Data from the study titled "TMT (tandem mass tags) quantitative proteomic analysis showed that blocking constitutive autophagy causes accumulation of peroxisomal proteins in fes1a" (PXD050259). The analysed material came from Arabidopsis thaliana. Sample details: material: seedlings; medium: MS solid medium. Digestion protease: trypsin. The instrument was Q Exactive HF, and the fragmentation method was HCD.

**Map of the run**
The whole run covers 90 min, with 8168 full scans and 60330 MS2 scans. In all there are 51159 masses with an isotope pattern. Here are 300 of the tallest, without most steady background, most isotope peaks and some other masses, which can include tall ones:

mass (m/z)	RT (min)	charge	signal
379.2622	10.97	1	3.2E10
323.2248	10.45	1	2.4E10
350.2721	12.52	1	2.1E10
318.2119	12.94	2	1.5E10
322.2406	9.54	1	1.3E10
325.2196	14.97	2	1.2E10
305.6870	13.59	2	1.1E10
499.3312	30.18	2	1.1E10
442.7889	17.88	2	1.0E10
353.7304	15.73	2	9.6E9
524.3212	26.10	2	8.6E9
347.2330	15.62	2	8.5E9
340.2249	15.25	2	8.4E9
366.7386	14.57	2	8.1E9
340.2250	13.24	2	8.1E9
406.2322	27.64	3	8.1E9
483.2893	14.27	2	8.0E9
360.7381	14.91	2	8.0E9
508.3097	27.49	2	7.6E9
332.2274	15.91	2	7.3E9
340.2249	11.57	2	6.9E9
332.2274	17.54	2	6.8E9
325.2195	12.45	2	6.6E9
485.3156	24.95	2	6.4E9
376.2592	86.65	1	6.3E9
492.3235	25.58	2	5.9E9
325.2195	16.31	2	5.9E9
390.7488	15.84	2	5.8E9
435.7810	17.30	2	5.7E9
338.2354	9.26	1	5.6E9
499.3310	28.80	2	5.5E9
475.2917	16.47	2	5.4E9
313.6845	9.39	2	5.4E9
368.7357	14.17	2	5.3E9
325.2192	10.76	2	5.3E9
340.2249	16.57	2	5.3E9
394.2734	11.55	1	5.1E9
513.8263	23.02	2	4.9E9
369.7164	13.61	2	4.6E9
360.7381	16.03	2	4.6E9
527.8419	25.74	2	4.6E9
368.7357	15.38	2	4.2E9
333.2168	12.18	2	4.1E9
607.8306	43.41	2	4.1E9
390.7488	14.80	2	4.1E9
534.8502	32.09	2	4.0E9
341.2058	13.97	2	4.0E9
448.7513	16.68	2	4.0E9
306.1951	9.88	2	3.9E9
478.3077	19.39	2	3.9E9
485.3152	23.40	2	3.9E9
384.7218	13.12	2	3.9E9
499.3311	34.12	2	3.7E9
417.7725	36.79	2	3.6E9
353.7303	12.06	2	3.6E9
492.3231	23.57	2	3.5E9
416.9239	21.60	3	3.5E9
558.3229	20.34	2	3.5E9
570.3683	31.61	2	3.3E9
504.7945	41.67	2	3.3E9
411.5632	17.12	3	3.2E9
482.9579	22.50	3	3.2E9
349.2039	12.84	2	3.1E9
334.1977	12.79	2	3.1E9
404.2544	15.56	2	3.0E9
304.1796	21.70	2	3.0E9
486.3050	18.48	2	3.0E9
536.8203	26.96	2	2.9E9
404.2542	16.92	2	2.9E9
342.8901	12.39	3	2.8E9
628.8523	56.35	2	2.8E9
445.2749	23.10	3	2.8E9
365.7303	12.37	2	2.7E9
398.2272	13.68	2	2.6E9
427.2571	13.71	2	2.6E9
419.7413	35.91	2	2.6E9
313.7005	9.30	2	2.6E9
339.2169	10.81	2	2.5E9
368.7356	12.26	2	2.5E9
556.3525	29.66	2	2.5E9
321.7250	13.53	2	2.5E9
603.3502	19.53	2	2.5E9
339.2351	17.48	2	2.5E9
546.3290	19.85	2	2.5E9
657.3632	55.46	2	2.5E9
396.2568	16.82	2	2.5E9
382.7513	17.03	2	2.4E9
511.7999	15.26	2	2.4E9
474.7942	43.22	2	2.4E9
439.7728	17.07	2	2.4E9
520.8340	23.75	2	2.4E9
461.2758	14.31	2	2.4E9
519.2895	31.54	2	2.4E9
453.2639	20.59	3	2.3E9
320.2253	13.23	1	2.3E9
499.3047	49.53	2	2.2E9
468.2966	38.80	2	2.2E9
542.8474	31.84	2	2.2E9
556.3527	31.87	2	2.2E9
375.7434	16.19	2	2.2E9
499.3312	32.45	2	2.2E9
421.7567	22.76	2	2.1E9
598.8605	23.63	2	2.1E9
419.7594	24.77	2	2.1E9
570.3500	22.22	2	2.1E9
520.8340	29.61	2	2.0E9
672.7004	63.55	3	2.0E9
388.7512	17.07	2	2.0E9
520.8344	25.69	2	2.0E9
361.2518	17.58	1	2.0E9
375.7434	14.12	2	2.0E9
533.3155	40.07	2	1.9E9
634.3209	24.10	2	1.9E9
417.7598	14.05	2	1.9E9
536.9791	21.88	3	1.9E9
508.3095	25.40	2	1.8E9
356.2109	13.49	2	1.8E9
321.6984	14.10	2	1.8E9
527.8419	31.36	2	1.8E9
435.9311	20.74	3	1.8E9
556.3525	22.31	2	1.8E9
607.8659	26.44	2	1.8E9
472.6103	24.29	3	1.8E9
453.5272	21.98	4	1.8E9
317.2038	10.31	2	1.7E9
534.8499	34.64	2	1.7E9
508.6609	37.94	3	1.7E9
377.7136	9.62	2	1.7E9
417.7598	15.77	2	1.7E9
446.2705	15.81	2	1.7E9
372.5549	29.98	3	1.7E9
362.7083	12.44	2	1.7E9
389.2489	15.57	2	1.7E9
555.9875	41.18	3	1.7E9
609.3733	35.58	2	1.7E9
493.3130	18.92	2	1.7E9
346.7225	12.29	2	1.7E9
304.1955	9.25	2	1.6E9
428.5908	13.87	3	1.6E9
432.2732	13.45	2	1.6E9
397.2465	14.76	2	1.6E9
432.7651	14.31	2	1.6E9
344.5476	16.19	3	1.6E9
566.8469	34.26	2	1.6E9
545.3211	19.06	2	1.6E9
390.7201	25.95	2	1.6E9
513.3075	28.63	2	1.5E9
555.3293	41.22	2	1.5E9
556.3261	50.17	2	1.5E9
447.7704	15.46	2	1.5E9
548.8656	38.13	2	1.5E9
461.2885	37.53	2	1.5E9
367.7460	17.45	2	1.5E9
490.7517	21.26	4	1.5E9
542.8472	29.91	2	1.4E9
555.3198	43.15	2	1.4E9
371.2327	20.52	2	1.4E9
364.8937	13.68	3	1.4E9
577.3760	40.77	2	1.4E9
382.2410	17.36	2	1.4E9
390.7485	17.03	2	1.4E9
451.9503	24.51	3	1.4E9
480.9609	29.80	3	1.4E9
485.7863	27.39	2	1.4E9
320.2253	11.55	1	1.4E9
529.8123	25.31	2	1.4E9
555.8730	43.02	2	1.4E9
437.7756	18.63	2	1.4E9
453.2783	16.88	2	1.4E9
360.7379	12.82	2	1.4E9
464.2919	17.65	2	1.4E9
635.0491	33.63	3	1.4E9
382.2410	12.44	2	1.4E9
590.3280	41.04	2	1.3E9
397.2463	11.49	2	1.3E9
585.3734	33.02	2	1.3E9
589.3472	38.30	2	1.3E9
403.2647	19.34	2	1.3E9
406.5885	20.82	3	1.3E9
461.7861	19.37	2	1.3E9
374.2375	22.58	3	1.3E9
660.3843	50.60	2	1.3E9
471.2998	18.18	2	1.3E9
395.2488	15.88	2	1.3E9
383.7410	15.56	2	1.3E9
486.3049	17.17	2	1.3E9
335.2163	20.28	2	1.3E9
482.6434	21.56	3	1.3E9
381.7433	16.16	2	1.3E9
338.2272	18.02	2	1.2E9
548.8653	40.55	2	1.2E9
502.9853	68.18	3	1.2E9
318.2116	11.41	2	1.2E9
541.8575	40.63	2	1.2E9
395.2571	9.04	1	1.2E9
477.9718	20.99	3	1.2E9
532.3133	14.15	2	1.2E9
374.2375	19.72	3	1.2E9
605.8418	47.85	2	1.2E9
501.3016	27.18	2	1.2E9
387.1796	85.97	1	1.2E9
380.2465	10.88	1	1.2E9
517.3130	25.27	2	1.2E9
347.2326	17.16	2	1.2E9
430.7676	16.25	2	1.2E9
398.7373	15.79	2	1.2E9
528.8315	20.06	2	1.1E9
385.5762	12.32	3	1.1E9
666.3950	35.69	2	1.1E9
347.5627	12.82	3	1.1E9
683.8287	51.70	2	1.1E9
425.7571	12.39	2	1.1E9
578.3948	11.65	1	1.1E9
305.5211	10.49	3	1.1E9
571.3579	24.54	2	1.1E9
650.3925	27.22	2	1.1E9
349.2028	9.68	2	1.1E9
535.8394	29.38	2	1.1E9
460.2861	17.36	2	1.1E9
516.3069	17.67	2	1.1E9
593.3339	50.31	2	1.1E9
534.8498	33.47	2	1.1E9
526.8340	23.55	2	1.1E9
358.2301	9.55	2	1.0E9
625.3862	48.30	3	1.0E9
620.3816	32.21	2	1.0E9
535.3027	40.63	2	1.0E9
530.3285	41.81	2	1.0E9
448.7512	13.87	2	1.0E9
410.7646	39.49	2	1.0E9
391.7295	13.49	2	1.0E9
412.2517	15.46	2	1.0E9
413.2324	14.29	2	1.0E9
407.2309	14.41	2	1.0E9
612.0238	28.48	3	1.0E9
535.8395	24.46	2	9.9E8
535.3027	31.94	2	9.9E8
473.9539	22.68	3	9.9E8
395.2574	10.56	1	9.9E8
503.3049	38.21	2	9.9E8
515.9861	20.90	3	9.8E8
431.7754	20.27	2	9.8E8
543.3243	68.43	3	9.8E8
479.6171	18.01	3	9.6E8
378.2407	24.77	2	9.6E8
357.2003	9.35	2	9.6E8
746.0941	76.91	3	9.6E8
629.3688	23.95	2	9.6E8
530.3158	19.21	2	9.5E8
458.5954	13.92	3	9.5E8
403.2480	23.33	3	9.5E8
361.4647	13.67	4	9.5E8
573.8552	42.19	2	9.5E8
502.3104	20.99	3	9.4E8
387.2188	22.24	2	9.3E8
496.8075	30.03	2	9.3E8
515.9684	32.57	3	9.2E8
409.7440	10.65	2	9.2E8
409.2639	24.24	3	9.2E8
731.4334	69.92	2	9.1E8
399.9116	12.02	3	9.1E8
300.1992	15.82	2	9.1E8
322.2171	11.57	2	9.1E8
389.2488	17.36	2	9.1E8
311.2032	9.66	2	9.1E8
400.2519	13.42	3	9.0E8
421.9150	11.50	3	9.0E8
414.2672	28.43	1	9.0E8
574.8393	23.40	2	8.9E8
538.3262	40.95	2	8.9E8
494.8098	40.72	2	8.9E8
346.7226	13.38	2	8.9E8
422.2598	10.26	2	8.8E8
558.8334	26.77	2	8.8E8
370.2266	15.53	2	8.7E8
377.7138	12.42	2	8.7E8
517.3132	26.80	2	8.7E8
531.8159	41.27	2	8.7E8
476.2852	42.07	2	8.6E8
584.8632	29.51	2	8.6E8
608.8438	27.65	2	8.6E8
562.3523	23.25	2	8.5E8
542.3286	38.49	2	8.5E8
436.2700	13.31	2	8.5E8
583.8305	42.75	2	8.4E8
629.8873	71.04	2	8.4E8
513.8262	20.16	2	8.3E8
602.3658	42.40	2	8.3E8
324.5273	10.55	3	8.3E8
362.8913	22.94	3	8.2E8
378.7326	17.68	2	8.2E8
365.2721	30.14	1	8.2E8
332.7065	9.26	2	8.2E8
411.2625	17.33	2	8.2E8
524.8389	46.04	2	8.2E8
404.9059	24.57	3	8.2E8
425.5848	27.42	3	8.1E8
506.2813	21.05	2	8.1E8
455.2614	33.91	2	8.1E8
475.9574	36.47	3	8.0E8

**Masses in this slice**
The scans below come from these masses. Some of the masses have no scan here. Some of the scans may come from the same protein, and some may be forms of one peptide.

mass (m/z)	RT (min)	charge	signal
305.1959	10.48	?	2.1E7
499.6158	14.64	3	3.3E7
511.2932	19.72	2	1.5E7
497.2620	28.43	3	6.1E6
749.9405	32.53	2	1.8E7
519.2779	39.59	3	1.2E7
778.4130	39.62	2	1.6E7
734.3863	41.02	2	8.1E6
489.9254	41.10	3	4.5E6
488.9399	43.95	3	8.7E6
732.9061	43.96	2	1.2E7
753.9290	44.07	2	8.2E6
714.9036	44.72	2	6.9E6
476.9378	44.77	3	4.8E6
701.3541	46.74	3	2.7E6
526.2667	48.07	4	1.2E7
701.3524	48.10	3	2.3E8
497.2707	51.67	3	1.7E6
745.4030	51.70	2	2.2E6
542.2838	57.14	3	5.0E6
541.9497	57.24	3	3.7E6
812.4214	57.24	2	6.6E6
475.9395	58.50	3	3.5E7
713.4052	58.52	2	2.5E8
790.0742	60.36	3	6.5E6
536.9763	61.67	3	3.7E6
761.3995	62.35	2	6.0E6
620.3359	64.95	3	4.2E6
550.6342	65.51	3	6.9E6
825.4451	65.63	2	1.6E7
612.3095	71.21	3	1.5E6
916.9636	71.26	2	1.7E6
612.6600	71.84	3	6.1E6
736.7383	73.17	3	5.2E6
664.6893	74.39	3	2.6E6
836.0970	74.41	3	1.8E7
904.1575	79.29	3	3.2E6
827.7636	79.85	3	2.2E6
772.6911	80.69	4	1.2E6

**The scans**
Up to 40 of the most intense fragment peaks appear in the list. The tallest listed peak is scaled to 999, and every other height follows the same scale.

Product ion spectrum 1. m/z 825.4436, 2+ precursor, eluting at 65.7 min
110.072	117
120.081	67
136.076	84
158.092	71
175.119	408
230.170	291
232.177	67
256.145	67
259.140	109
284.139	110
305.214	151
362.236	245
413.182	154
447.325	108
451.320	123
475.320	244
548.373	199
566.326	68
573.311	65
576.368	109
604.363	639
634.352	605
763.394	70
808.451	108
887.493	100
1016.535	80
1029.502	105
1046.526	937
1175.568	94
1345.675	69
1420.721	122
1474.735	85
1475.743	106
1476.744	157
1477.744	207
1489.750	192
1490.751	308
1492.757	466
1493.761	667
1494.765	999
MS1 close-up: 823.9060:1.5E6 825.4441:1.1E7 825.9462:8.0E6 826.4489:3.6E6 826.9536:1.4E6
Proposed peptide: [+304.2071]-GLEPWEGTSLTR, 99%
Assignments: y1 175.119, y6 634.352, y7 763.394, y9 1046.526, y10 1175.568, b1 362.236, b2 475.320, b3 604.363, b5 887.493, b6 1016.535, y1-17 158.092, y2-17 259.140, y9-17 1029.502, a2 447.325, a3 576.368, int PW-28 256.145, int PW 284.139, int EPW 413.182, cleaved tag 305.214

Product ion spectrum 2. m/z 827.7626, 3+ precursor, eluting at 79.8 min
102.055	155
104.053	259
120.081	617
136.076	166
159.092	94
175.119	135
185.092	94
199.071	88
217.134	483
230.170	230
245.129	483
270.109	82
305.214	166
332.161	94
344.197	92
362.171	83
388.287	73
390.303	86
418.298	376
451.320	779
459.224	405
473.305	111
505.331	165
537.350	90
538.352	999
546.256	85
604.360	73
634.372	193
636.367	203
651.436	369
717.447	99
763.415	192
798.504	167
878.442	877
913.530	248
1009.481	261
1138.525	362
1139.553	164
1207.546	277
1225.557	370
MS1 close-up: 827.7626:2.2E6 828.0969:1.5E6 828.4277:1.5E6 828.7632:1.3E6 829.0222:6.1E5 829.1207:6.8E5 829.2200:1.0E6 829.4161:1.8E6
Proposed peptide: [+304.2071]-ISEEDMESPFVDFLSK[+304.2071], 99%
Assignments: y1 451.320, y2 538.352, y3 651.436, y4 798.504, y5 913.530, b1 418.298, b2 505.331, b3 634.372, b4 763.415, b5 878.442, b6 1009.481, b7 1138.525, b8 1225.557, b8-18 1207.546, a1 390.303, int SP 185.092, int PF-28 217.134, int PF 245.129, int SPF 332.161, int PFV 344.197, int FVD 362.171, int PFVD 459.224, immonium E 102.055, immonium M 104.053, immonium F 120.081, cleaved tag 305.214

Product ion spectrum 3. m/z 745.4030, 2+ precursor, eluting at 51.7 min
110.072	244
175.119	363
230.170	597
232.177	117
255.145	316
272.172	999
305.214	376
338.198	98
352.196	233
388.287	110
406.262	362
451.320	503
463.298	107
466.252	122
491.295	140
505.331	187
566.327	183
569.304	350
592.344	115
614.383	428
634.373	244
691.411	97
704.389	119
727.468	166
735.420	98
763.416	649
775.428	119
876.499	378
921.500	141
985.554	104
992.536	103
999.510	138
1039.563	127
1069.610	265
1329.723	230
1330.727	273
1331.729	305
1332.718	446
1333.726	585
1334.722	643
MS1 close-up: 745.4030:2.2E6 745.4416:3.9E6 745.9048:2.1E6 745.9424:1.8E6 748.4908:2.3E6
Proposed peptide: [+304.2071]-WTVTEAPEPR, 99%
Assignments: y1 175.119, y2 272.172, y5 569.304, y9 999.510, b1 491.295, b2 592.344, b3 691.411, b5 921.500, b6 992.536, y2-17 255.145, a1 463.298, cleaved tag 305.214

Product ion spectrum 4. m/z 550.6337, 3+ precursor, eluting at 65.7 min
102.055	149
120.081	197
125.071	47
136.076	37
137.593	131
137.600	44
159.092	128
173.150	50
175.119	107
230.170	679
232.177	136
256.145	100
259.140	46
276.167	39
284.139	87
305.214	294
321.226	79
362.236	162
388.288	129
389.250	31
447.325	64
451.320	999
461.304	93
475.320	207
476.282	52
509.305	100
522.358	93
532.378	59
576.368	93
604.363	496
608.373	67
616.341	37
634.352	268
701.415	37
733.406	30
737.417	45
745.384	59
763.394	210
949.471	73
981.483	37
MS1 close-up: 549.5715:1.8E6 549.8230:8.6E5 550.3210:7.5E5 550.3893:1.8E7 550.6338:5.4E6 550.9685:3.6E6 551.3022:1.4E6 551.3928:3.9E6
Same neutral mass as scan 1, at another charge and at about the same time. Recurring here: that scan's b1, b2, b3, y1, y6 and y7.
Proposed peptide: [+304.2071]-GLEPWEGTSLTR, 99%
Assignments: y1 175.119, y2 276.167, y3 389.250, y4 476.282, y6 634.352, y7 763.394, y8 949.471, b1 362.236, b2 475.320, b3 604.363, b4 701.415, y2-17 259.140, y6-18 616.341, y7-18 745.384, a2 447.325, a3 576.368, immonium E 102.055, immonium W 159.092, cleaved tag 305.214

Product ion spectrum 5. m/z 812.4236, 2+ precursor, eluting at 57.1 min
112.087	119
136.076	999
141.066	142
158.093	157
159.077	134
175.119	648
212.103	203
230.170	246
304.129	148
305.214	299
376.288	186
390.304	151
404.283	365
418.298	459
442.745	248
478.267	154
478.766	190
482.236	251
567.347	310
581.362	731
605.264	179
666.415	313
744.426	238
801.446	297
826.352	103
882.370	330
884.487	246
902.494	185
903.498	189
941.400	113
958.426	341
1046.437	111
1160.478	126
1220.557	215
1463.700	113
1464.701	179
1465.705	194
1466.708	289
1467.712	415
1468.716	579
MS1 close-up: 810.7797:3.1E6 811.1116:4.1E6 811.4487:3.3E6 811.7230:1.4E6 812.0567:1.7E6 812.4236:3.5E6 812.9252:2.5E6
Proposed peptide: [+304.2071]-VYVPSYESYGR, 99%
Assignments: y1 175.119, y4 482.236, y8 958.426, y10 1220.557, b1 404.283, b2 567.347, b3 666.415, y1-17 158.093, y8-17 941.400, a1 376.288, immonium R-17 112.087, immonium Y 136.076, cleaved tag 305.214
Another precursor seems to contribute: [+304.2071]-IYYGTAASAANYGGYGGNSDR [z=3] - b2 581.362, y6 605.264, b3 744.426, b4 801.446, y9 882.370, b5 902.494

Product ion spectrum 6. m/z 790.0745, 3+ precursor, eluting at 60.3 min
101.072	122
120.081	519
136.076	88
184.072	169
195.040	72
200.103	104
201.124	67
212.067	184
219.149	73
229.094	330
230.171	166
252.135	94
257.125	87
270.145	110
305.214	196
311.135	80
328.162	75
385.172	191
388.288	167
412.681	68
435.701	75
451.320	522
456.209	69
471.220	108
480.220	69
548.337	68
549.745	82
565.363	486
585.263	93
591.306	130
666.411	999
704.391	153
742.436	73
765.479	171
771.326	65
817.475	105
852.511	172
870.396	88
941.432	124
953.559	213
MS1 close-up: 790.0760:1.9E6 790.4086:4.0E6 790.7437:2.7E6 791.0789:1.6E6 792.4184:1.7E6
Proposed peptide: NNPTADASAQQAFVTSVTNK[+304.2071], 90%
Assignments: y1 451.320, y2 565.363, y3 666.411, y4 765.479, y5 852.511, y6 953.559, b2 229.094, b8 771.326, y2-17 548.337, b2-17 212.067, b5-18 480.220, int AQ 200.103, int VT 201.124, int PTA-18 252.135, int QQ 257.125, int PTA 270.145, int AQQ 328.162, int PTAD 385.172, int PTADA 456.209, immonium Q 101.072, immonium F 120.081, cleaved tag 305.214

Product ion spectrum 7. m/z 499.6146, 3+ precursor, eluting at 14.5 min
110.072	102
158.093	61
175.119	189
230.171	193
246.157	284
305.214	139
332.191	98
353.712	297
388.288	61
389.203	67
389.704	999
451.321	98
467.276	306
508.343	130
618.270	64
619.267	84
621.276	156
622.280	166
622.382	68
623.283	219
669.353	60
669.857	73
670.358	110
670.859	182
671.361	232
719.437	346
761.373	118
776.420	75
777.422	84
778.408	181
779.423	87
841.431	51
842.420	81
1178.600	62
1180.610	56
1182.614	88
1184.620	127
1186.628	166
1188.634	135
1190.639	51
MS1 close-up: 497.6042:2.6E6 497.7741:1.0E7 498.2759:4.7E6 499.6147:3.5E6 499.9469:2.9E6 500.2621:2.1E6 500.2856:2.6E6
Proposed peptide: [+304.2071]-SRDDPNGK[+304.2071], 99%
Assignments: y1 451.321, y2 508.343, y3 622.382, y4 719.437, b3^2 332.191, b4 778.408, b4^2 389.704, b4-17 761.373, cleaved tag 305.214

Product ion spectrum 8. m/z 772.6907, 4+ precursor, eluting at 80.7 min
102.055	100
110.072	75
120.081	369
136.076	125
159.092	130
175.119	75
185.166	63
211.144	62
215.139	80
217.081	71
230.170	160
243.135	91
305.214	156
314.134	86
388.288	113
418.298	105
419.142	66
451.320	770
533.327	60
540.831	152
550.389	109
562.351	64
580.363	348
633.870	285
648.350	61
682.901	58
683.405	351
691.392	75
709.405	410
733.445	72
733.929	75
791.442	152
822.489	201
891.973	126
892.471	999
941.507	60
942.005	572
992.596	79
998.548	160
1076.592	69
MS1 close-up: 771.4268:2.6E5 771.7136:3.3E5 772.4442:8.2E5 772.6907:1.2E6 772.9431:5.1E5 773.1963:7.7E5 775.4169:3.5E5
Proposed peptide: [+304.2071]-IDDK[+304.2071]WVTDSDVIVGILEEK[+304.2071] with an M+1 precursor, 99%
Assignments: y1 451.320, y2 580.363, y3 709.405, y4 822.489, y6 992.596, b1 418.298, b2 533.327, b3 648.350, b4^2 540.831, b5^2 633.870, b6^2 683.405, b7^2 733.929, b8^2 791.442, b10^2 892.471, b11^2 942.005, b12^2 998.548, b14^2 1076.592, y2-18 562.351, y3-18 691.392, int LE-28 215.139, int TD 217.081, int LE 243.135, int TDSD 419.142, immonium E 102.055, immonium W 159.092, cleaved tag 305.214

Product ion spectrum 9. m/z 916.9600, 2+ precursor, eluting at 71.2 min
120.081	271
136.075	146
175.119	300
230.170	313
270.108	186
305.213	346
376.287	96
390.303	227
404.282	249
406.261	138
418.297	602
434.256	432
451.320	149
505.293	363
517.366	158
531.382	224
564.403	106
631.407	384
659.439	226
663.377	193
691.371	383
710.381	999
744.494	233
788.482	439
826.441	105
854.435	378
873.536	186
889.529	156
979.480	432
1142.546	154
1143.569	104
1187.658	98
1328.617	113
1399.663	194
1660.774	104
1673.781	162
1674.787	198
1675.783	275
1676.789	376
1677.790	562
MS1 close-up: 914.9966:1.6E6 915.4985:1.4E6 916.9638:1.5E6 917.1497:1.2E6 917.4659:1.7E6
Proposed peptide: [+304.2071]-EAWYPGDLSYATR, 99%
Assignments: y1 175.119, y6 710.381, y9 979.480, y10 1142.546, y11 1328.617, y12 1399.663, b1 434.256, b2 505.293, b3 691.371, b4 854.435, a1 406.261, a3 663.377, a4 826.441, int PGD 270.108, immonium Y 136.075, cleaved tag 305.213
Another precursor seems to contribute: [+304.2071]-VLNLEEGGAFTNSSAEDM[+15.9949]LK[+304.2071] [z=3] - y1 451.320, b2 517.366, y2 564.403, b3 631.407, b4 744.494, b5 873.536, b9 1187.658

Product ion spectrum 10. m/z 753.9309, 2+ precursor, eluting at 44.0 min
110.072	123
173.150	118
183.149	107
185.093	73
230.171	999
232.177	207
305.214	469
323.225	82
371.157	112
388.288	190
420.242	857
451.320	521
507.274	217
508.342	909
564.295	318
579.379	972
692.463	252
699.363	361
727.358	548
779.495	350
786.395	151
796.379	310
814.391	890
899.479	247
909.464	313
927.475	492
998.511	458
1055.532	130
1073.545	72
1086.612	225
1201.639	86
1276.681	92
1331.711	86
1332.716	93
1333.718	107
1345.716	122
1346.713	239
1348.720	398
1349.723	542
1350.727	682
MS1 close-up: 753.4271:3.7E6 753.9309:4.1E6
Proposed peptide: [+304.2071]-DSGYSIAGK[+304.2071] with an M+1 precursor, 99%
Assignments: y1 451.320, y2 508.342, y3 579.379, y4 692.463, y5 779.495, y8 1086.612, b1 420.242, b2 507.274, b3 564.295, b4 727.358, b5 814.391, b6 927.475, b7 998.511, b8 1055.532, b5-18 796.379, b6-18 909.464, a4 699.363, a5 786.395, a6 899.479, cleaved tag 305.214

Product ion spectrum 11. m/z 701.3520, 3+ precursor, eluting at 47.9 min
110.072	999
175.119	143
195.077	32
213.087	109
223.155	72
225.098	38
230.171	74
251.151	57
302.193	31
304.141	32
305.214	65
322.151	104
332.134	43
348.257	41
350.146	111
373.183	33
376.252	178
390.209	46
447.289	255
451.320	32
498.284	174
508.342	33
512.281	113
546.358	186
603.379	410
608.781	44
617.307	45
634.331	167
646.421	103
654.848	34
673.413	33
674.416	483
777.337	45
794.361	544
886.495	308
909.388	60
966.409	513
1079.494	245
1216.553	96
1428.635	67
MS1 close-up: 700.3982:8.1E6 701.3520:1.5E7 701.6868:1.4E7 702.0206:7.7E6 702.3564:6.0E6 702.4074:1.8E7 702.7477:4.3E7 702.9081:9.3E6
Proposed peptide: [+304.2071]-AAVGAPDHLGDC[+57.0215]PFSQR, 99%
Assignments: y1 175.119, y3 390.209, y5 634.331, y6 794.361, y7 909.388, y8 966.409, y9 1079.494, y10 1216.553, y10^2 608.781, y12 1428.635, b1 376.252, b2 447.289, b3 546.358, b4 603.379, b5 674.416, b7 886.495, b8^2 512.281, b11^2 654.848, y3-17 373.183, y5-17 617.307, y6-17 777.337, a1 348.257, a5 646.421, int PD 213.087, int HL-28 223.155, int HL 251.151, int PDH 350.146, immonium H 110.072, cleaved tag 305.214

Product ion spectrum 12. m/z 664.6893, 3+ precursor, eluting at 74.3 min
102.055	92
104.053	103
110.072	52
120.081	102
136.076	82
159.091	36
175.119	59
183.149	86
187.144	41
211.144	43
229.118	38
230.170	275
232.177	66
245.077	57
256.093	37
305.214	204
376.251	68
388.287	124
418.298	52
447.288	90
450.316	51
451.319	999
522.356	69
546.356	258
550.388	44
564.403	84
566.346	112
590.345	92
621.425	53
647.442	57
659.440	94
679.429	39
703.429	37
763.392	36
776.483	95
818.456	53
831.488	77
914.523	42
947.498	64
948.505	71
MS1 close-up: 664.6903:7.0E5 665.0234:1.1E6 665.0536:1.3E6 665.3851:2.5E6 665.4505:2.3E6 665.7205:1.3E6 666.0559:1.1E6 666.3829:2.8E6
Proposed peptide: [+304.2071]-DVALDEMMASTAK[+304.2071] with an M+2 precursor, 99%
Assignments: y1 451.319, y2 522.356, b3 590.345, b4 703.429, b5 818.456, b6 947.498, immonium E 102.055, immonium M 104.053, cleaved tag 305.214, b6+i 948.505

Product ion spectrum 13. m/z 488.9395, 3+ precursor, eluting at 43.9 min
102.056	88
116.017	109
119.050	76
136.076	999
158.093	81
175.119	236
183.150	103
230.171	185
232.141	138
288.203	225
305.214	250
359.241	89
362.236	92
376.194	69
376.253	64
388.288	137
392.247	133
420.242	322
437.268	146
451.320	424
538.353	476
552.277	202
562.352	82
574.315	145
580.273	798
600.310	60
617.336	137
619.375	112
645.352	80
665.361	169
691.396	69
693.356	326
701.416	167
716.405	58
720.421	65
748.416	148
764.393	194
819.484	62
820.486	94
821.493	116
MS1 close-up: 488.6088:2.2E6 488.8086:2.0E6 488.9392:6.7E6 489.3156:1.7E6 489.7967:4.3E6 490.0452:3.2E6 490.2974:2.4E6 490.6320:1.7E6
Proposed peptide: [+304.2071]-DC[+57.0215]LAYSK[+304.2071], 99%
Assignments: y1 451.320, y2 538.353, y3 701.416, b1 420.242, b2 580.273, b3 693.356, b4 764.393, a1 392.247, a2 552.277, a3 665.361, immonium Y 136.076, cleaved tag 305.214

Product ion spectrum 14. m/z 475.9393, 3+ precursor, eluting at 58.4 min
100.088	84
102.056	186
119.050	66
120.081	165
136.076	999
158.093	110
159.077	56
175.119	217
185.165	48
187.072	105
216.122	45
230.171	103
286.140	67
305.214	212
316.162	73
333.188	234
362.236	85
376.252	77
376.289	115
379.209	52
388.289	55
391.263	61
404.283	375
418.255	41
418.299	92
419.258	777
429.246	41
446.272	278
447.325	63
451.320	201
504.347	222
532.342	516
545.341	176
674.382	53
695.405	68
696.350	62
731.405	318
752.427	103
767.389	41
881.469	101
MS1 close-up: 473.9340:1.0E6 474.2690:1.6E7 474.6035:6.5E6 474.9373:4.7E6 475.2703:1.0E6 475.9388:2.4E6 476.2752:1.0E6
Proposed peptide: [+304.2071]-NLYGEVIGTR, 99%
Assignments: y1 175.119, y3 333.188, y4 446.272, y5 545.341, y6 674.382, y7 731.405, b1 419.258, b2 532.342, b3 695.405, b4 752.427, b5 881.469, y1-17 158.093, y3-17 316.162, y4-17 429.246, a1 391.263, a2 504.347, int GT 159.077, int GE 187.072, int GEV 286.140, immonium E 102.056, immonium Y 136.076, cleaved tag 305.214

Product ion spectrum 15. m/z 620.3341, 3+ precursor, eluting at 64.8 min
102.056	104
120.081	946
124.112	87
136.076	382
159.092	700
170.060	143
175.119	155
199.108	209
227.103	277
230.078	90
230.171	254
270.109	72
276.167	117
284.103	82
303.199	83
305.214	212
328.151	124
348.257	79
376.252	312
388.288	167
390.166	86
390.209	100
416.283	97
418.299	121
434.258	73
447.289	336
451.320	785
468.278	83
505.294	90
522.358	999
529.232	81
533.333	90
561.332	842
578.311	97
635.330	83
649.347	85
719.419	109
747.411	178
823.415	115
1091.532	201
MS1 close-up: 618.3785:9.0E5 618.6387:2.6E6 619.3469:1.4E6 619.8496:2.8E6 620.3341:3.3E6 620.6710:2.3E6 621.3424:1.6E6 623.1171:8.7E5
Proposed peptide: [+304.2071]-AANWNDDFVAK[+304.2071], 99%
Assignments: y1 451.320, y2 522.358, b1 376.252, b2 447.289, b3 561.332, b4 747.411, a1 348.257, a3 533.333, a4 719.419, int ND 230.078, immonium F 120.081, immonium W 159.092, cleaved tag 305.214

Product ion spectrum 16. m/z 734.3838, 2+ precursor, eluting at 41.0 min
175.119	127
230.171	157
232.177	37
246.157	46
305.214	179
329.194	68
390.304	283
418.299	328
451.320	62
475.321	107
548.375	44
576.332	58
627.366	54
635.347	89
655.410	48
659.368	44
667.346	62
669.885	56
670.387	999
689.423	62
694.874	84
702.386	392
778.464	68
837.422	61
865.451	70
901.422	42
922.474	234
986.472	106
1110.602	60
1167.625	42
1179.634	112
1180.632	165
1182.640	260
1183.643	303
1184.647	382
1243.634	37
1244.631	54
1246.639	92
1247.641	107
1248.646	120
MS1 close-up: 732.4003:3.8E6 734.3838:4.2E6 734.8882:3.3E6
Proposed peptide: [+304.2071]-IGPM[+15.9949]LNEM[+15.9949]AR, 90%
Assignments: y1 175.119, y2 246.157, b1 418.299, b2 475.321, y3-64 329.194, y9-64 986.472, b4-64 655.410, a1 390.304, precursor-64^2 702.386, cleaved tag 305.214

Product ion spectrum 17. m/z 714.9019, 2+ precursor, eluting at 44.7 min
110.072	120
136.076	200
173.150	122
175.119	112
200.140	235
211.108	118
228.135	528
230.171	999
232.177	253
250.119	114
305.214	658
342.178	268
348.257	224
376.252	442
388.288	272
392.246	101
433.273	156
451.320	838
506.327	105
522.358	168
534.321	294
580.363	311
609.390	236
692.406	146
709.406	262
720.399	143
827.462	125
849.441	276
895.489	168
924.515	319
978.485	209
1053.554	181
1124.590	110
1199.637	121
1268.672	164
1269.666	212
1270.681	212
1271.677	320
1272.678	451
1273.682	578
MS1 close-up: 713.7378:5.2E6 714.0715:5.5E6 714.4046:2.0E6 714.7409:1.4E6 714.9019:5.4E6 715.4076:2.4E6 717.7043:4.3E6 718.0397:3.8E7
Proposed peptide: [+304.2071]-AGTWEEK[+304.2071], 99%
Assignments: y1 451.320, y2 580.363, y3 709.406, y4 895.489, y6 1053.554, b1 376.252, b2 433.273, b3 534.321, b4 720.399, b5 849.441, b6 978.485, a1 348.257, a3 506.327, a4 692.406, cleaved tag 305.214

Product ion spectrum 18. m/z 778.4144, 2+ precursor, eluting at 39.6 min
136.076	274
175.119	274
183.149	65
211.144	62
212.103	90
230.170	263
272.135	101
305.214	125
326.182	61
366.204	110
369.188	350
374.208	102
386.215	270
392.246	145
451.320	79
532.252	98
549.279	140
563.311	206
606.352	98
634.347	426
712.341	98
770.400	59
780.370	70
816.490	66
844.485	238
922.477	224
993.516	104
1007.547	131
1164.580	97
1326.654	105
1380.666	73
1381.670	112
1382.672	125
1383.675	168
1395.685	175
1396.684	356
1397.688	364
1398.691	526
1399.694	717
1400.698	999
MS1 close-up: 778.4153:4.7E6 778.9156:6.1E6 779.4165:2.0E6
Proposed peptide: [+304.2071]-SGNAPIYYPNR, 99%
Assignments: y1 175.119, y3 386.215, y4 549.279, y5 712.341, y7 922.477, y8 993.516, y10 1164.580, b1 392.246, b3 563.311, b4 634.347, b6 844.485, b7 1007.547, y2-17 272.135, y3-17 369.188, y4-17 532.252, a4 606.352, a6 816.490, int PIY 374.208, immonium Y 136.076, cleaved tag 305.214

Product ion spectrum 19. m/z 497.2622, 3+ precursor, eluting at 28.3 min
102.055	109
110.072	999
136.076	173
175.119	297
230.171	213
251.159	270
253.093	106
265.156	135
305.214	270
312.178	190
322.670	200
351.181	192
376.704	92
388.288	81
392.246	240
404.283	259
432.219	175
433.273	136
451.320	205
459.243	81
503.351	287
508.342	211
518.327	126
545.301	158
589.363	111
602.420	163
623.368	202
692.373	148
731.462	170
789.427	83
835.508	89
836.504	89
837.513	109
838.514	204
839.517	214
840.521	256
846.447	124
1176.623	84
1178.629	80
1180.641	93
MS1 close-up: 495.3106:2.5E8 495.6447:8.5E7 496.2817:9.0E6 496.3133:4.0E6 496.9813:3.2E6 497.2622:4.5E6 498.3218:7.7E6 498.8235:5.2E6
Proposed peptide: [+304.2071]-SHDGPFIAGER, 99%
Assignments: y1 175.119, y4 432.219, y5 545.301, y6 692.373, y7 789.427, y8 846.447, b1 392.246, b2^2 265.156, b3^2 322.670, b4^2 351.181, immonium E 102.055, immonium H 110.072, cleaved tag 305.214

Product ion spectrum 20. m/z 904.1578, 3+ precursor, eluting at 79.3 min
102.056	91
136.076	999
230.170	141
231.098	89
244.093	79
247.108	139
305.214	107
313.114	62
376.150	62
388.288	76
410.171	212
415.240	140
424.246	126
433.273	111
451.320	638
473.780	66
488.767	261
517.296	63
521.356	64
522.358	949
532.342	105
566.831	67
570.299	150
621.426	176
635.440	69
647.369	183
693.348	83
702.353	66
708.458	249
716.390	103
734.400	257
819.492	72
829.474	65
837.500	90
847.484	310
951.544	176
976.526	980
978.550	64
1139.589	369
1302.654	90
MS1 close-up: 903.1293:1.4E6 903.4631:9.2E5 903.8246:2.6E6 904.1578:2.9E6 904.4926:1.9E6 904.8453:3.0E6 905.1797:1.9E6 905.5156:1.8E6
Proposed peptide: [+304.2071]-QVDSIEYYTELINESVAK[+304.2071] with an M+1 precursor, 99%
Assignments: y1 451.320, y2 522.358, y3 621.426, y4 708.458, y5 837.500, y6 951.544, b1 433.273, b2 532.342, b3 647.369, b4 734.400, b5 847.484, b6 976.526, b7 1139.589, b8 1302.654, y5-18 819.492, b4-18 716.390, b5-18 829.474, int TE 231.098, int NE 244.093, immonium E 102.056, immonium Y 136.076, cleaved tag 305.214

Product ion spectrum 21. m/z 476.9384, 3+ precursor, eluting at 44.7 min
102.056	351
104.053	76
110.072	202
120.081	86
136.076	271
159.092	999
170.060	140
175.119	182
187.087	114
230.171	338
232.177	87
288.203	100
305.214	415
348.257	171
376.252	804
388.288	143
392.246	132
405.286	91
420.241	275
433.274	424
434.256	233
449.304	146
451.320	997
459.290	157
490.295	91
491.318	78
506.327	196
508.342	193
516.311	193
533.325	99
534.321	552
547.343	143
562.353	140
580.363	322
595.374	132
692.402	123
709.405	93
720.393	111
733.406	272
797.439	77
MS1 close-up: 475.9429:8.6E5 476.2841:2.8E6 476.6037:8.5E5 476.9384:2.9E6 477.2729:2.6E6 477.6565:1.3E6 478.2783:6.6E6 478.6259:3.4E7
Same neutral mass as scan 17, in a different charge state and at about the same time. The peaks in common include that scan's b1, b2, b3, y1, y2 and y3.
Proposed peptide: [+304.2071]-AGTWEEK[+304.2071], 99%
Assignments: y1 451.320, y2 580.363, y3 709.405, b1 376.252, b2 433.274, b3 534.321, y2-18 562.353, b3-18 516.311, a1 348.257, a3 506.327, immonium E 102.056, immonium W 159.092, cleaved tag 305.214

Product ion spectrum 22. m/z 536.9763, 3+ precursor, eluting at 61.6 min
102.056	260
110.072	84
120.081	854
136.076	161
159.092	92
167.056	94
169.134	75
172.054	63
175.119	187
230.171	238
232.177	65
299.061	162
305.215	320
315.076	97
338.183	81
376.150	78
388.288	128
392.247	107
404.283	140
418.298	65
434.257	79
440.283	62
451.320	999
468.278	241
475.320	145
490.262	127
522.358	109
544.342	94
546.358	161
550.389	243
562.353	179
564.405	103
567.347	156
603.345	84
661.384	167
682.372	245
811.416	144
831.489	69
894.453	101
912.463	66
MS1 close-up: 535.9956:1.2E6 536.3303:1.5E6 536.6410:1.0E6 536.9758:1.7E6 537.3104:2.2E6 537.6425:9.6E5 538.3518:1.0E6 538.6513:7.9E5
Proposed peptide: [+304.2071]-YVDETFVK[+304.2071], 99%
Assignments: y1 451.320, y2 550.389, b1 468.278, b2 567.347, b3 682.372, b4 811.416, b5 912.463, b5-18 894.453, a1 440.283, immonium E 102.056, immonium F 120.081, immonium Y 136.076, cleaved tag 305.215

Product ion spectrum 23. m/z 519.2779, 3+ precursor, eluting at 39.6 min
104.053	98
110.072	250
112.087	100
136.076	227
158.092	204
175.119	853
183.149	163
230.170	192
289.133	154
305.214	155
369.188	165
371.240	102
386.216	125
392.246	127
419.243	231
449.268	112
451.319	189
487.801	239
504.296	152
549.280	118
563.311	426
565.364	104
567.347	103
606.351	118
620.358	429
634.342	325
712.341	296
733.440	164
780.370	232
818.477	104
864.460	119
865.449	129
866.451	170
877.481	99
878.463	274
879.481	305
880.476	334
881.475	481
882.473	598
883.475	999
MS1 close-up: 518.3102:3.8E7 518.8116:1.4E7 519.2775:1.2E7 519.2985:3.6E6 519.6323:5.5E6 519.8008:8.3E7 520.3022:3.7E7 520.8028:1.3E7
The same neutral mass as scan 18, at another charge and at about the same time. Recurring here: that scan's b1, b3, b4, y1, y3, y4 and y5.
Proposed peptide: [+304.2071]-SGNAPIYYPNR, 99%
Assignments: y1 175.119, y3 386.216, y4 549.280, y5 712.341, b1 392.246, b2 449.268, b3 563.311, b4 634.342, y1-17 158.092, y3-17 369.188, a4 606.351, immonium R-17 112.087, immonium Y 136.076, cleaved tag 305.214

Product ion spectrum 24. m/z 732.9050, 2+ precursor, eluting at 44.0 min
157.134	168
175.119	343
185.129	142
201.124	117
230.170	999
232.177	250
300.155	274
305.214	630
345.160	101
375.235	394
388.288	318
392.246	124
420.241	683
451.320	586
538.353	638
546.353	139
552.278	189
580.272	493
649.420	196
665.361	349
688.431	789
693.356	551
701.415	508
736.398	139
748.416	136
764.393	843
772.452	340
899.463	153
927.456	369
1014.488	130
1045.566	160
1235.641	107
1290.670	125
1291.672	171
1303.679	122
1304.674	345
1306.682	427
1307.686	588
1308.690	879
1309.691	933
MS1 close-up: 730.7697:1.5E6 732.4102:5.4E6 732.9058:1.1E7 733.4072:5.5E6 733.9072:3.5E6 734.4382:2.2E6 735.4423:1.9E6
The same neutral mass as scan 13, in a different charge state and at about the same time. The peaks in common include scan 13's b1, b2, b3, b4, y1, y2 and y3.
Proposed peptide: [+304.2071]-DC[+57.0215]LAYSK[+304.2071], 99%
Assignments: y1 451.320, y2 538.353, y3 701.415, y4 772.452, y6 1045.566, b1 420.241, b2 580.272, b3 693.356, b4 764.393, b5 927.456, b6 1014.488, a1 392.246, a2 552.278, a3 665.361, a4 736.398, a5 899.463, int C[+57.0215]LA 345.160, cleaved tag 305.214

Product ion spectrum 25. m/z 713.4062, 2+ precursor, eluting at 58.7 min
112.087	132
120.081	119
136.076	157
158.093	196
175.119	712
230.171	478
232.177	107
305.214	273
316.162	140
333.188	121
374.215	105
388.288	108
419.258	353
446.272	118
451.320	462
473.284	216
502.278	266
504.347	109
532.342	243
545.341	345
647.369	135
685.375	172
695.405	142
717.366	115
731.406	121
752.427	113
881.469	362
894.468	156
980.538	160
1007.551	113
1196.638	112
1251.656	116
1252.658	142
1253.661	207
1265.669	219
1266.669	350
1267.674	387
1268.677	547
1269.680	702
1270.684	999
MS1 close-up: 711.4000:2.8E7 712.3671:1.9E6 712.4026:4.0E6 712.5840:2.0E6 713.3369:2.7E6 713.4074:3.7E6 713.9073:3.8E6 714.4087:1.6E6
The same neutral mass as scan 14, at another charge and at about the same time. Shared peaks include that scan's b3, b4, b5, y1, y3, y4, y5 and y7.
Proposed peptide: [+304.2071]-NLYGEVIGTR, 99%
Assignments: y1 175.119, y3 333.188, y4 446.272, y5 545.341, y7 731.406, y8 894.468, y9 1007.551, b1 419.258, b2 532.342, b3 695.405, b4 752.427, b5 881.469, b6 980.538, y1-17 158.093, y3-17 316.162, a2 504.347, immonium R-17 112.087, immonium Y 136.076, cleaved tag 305.214

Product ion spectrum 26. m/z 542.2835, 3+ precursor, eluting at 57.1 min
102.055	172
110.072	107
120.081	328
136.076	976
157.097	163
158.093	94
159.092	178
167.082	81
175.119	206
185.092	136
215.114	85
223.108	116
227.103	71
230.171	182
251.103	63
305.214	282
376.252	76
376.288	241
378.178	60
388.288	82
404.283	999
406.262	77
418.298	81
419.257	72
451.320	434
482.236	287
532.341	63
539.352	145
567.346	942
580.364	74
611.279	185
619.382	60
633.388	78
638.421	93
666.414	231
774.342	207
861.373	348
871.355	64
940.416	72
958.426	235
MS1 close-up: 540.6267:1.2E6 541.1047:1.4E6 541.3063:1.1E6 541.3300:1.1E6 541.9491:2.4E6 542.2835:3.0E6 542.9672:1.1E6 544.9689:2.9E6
Proposed peptide: [+304.2071]-VYVPSYESYGR with an M+1 precursor, 99%
Assignments: y1 175.119, y4 482.236, y5 611.279, y6 774.342, y7 861.373, y8 958.426, b1 404.283, b2 567.346, b3 666.414, y1-17 158.093, y2-17 215.114, y3-17 378.178, y8-18 940.416, a1 376.288, a2 539.352, a3 638.421, int PS-28 157.097, int PS-18 167.082, int PS 185.092, int SY-28 223.108, int SY 251.103, immonium E 102.055, immonium Y 136.076, cleaved tag 305.214

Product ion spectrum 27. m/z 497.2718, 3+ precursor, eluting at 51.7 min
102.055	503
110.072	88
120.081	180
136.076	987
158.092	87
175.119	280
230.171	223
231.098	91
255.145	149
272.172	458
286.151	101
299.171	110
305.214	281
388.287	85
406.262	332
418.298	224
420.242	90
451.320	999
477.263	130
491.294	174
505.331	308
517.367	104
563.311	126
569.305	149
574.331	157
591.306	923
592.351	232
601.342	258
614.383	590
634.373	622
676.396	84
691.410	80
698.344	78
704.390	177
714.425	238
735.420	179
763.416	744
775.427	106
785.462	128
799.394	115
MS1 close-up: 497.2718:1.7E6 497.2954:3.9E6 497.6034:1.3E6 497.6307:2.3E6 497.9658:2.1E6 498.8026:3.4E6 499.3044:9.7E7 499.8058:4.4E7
Same neutral mass as scan 3, in a different charge state and at about the same time. The peaks in common include that scan's b1, b3, y1, y2 and y5.
Proposed peptide: [+304.2071]-WTVTEAPEPR, 99%
Assignments: y1 175.119, y2 272.172, y5 569.305, y6 698.344, y7 799.394, b1 491.294, b3 691.410, y1-17 158.092, y2-17 255.145, b2-18 574.331, immonium E 102.055, cleaved tag 305.214

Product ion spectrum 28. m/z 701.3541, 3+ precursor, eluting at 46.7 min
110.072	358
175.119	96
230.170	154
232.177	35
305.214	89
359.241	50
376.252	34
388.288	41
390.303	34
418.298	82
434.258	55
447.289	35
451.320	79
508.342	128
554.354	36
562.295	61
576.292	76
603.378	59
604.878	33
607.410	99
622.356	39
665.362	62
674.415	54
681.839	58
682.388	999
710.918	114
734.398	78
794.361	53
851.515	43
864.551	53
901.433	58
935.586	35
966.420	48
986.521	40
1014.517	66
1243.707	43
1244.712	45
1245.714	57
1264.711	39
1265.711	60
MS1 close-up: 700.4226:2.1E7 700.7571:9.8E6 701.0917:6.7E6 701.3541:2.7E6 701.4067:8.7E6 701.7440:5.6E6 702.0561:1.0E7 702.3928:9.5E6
Same precursor as scan 11. Shared peaks include that scan's b1, b2, b4, b5, y1 and y6.
Proposed peptide: [+304.2071]-AAVGAPDHLGDC[+57.0215]PFSQR, 90%
Assignments: y1 175.119, y6 794.361, b1 376.252, b2 447.289, b4 603.378, b5 674.415, immonium H 110.072, cleaved tag 305.214

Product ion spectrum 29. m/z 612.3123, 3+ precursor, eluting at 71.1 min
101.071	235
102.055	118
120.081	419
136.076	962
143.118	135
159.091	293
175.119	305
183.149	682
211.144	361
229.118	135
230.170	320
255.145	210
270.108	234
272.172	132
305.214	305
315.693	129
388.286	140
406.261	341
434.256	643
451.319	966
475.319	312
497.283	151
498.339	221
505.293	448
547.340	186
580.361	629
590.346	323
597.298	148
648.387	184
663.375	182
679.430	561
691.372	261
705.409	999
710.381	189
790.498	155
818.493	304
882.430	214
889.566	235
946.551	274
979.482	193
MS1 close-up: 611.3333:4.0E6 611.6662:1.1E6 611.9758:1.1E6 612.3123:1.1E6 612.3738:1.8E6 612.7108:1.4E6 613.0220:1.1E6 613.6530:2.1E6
Proposed peptide: [+304.2071]-EAWYPGDLSYATR with an M+2 precursor, 99%
Assignments: y1 175.119, y5 597.298, y6 710.381, y8 882.430, y9 979.482, b1 434.256, b2 505.293, b3 691.372, a1 406.261, a3 663.375, int PGD 270.108, immonium E 102.055, immonium Y 136.076, immonium W 159.091, cleaved tag 305.214

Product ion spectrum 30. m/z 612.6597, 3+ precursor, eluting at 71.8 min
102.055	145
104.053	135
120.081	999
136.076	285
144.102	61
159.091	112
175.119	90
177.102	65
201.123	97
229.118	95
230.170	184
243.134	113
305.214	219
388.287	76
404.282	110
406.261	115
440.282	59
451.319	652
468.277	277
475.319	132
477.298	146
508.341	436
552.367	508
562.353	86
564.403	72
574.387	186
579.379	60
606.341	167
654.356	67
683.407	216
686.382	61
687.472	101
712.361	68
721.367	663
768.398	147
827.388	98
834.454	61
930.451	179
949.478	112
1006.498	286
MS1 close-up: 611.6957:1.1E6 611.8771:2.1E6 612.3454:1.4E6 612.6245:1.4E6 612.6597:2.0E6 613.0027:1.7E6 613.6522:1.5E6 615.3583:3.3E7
Proposed peptide: [+304.2071]-TAEDLDGFMTK[+304.2071], 99%
Assignments: y1 451.319, y2 552.367, y3 683.407, b1 406.261, b2 477.298, b3 606.341, b4 721.367, b5 834.454, b6 949.478, b7 1006.498, int DL-28 201.123, int DL 229.118, immonium E 102.055, immonium M 104.053, immonium F 120.081, cleaved tag 305.214

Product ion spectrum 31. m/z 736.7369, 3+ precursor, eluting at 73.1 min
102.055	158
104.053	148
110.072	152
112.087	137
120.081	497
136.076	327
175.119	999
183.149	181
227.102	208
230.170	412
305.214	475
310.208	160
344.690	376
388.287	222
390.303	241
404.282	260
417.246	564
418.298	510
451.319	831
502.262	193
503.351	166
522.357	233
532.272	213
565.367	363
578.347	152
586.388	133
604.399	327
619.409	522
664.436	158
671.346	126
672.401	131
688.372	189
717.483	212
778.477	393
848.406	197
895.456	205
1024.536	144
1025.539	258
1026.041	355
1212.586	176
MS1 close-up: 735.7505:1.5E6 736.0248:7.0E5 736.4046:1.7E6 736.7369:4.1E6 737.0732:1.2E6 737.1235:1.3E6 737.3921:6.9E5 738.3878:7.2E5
Proposed peptide: [+304.2071]-IFVGGLSPEVTDRDLER with an M+1 precursor, 99%
Assignments: y1 175.119, y3 417.246, y4 532.272, y5 688.372, y5^2 344.690, y8^2 502.262, y16^2 895.456, b1 418.298, b2 565.367, b3 664.436, b5 778.477, y5-17 671.346, y10-17 1212.586, a1 390.303, int PE 227.102, immonium E 102.055, immonium R-17 112.087, immonium F 120.081, cleaved tag 305.214

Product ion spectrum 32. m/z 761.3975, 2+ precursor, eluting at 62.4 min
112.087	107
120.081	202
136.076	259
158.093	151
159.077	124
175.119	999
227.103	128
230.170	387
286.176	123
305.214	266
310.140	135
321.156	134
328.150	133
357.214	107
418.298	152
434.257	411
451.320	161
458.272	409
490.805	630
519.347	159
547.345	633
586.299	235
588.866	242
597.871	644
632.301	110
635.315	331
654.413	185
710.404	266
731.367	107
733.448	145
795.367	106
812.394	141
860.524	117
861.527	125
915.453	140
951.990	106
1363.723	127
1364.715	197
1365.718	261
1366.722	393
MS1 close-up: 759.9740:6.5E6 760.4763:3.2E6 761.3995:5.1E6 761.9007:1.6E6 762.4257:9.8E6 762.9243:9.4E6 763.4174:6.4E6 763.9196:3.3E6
Proposed peptide: [+304.2071]-EIYPETFYR, 99%
Assignments: y1 175.119, y4 586.299, y6 812.394, b1 434.257, b2 547.345, b3 710.404, y1-17 158.093, y2-17 321.156, y6-17 795.367, a2 519.347, int PET-18 310.140, int PET 328.150, immonium R-17 112.087, immonium F 120.081, immonium Y 136.076, cleaved tag 305.214

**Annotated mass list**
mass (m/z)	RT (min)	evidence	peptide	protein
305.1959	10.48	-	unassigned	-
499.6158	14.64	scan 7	[+304.2071]-SRDDPNGK[+304.2071]	GLL22 (or a close relative)
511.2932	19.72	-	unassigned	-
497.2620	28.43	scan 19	[+304.2071]-SHDGPFIAGER	DHAR1
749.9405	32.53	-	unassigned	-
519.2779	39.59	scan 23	[+304.2071]-SGNAPIYYPNR	OSCA3.1
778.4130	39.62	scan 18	[+304.2071]-SGNAPIYYPNR	OSCA3.1
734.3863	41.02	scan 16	[+304.2071]-IGPM[+15.9949]LNEM[+15.9949]AR	GLL22
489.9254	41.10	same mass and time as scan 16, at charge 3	[+304.2071]-IGPM[+15.9949]LNEM[+15.9949]AR	GLL22
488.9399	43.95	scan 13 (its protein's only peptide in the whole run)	[+304.2071]-DC[+57.0215]LAYSK[+304.2071]	Putative NADPH dependent mannose 6-phosphate reductase (Q8LBG6) (rests on one peptide)
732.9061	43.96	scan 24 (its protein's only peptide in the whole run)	[+304.2071]-DC[+57.0215]LAYSK[+304.2071]	Putative NADPH dependent mannose 6-phosphate reductase (Q8LBG6) (rests on one peptide)
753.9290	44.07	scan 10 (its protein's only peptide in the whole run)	[+304.2071]-DSGYSIAGK[+304.2071] with an M+1 precursor	RZ1C (rests on one peptide)
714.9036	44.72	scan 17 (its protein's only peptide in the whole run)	[+304.2071]-AGTWEEK[+304.2071]	Activator of Hsp90 ATPase AHSA1-like N-terminal domain-containing protein (A0A178UFG4) (rests on one peptide)
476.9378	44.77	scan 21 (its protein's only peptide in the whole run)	[+304.2071]-AGTWEEK[+304.2071]	Activator of Hsp90 ATPase AHSA1-like N-terminal domain-containing protein (A0A178UFG4) (rests on one peptide)
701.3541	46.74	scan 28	[+304.2071]-AAVGAPDHLGDC[+57.0215]PFSQR	DHAR1
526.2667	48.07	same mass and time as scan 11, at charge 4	[+304.2071]-AAVGAPDHLGDC[+57.0215]PFSQR	DHAR1
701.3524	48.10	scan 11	[+304.2071]-AAVGAPDHLGDC[+57.0215]PFSQR	DHAR1
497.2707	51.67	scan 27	[+304.2071]-WTVTEAPEPR	OSCA3.1
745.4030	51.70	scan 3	[+304.2071]-WTVTEAPEPR	OSCA3.1
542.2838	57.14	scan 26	[+304.2071]-VYVPSYESYGR with an M+1 precursor	OSCA3.1
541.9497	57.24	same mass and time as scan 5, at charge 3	[+304.2071]-VYVPSYESYGR	OSCA3.1
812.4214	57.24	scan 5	[+304.2071]-VYVPSYESYGR	OSCA3.1
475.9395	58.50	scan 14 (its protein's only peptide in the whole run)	[+304.2071]-NLYGEVIGTR	LHCB4.2 (rests on one peptide)
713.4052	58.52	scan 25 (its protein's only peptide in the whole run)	[+304.2071]-NLYGEVIGTR	LHCB4.2 (rests on one peptide)
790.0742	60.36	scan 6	NNPTADASAQQAFVTSVTNK[+304.2071]	GLL22
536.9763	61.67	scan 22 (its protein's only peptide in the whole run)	[+304.2071]-YVDETFVK[+304.2071]	GSTL1 (rests on one peptide)
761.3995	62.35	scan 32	[+304.2071]-EIYPETFYR	OSCA3.1
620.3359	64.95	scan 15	[+304.2071]-AANWNDDFVAK[+304.2071]	GLL22
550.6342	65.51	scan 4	[+304.2071]-GLEPWEGTSLTR	OSCA3.1
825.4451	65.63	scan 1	[+304.2071]-GLEPWEGTSLTR	OSCA3.1
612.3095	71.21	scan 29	[+304.2071]-EAWYPGDLSYATR with an M+2 precursor	OSCA3.1
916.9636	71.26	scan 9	[+304.2071]-EAWYPGDLSYATR	OSCA3.1
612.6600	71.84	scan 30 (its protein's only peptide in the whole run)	[+304.2071]-TAEDLDGFMTK[+304.2071]	LETM2 (rests on one peptide)
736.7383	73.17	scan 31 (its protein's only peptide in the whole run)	[+304.2071]-IFVGGLSPEVTDRDLER with an M+1 precursor	RZ1C (rests on one peptide)
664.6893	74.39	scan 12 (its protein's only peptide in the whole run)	[+304.2071]-DVALDEMMASTAK[+304.2071] with an M+2 precursor	LETM2 (rests on one peptide)
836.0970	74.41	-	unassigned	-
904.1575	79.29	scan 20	[+304.2071]-QVDSIEYYTELINESVAK[+304.2071] with an M+1 precursor	OSCA3.1
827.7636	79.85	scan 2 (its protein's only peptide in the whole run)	[+304.2071]-ISEEDMESPFVDFLSK[+304.2071]	REP (rests on one peptide)
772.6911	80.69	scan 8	[+304.2071]-IDDK[+304.2071]WVTDSDVIVGILEEK[+304.2071] with an M+1 precursor	DHAR1

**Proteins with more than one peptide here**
- Scans 1, 3, 4, 5, 9, 18, 20, 23, 26, 27, 29 and 32: 7 peptides of Hyperosmolality-gated Ca2+ permeable channel 3.1 (OSCA3.1, Q9C8G5). These scans cover residues 31-41, 45-56, 218-226, 277-294, 336-345, 546-558 and 601-611 of its 724 residues.
- Scans 6, 7, 15 and 16: 4 peptides of GDSL esterase/lipase 22 (GLL22, Q1H583). These scans cover residues 68-75, 141-151, 169-188 and 244-253 of its 391 residues. 1 of the peptides could also come from a close relative.
- Scans 8, 11, 19 and 28: 3 peptides of Glutathione S-transferase DHAR1, mitochondrial (DHAR1, Q9FWR4). These scans cover residues 9-25, 65-83 and 136-146 of its 213 residues.
- Scans 10 and 31: 2 peptides of Glycine-rich RNA-binding protein RZ1C (RZ1C, Q8RWN5). These scans cover residues 9-25 and 102-110 of its 310 residues.
- Scans 12 and 30: 2 peptides of Mitochondrial proton/calcium exchanger protein (LETM2, F4IBH5). These scans cover residues 316-326 and 531-543 of its 736 residues.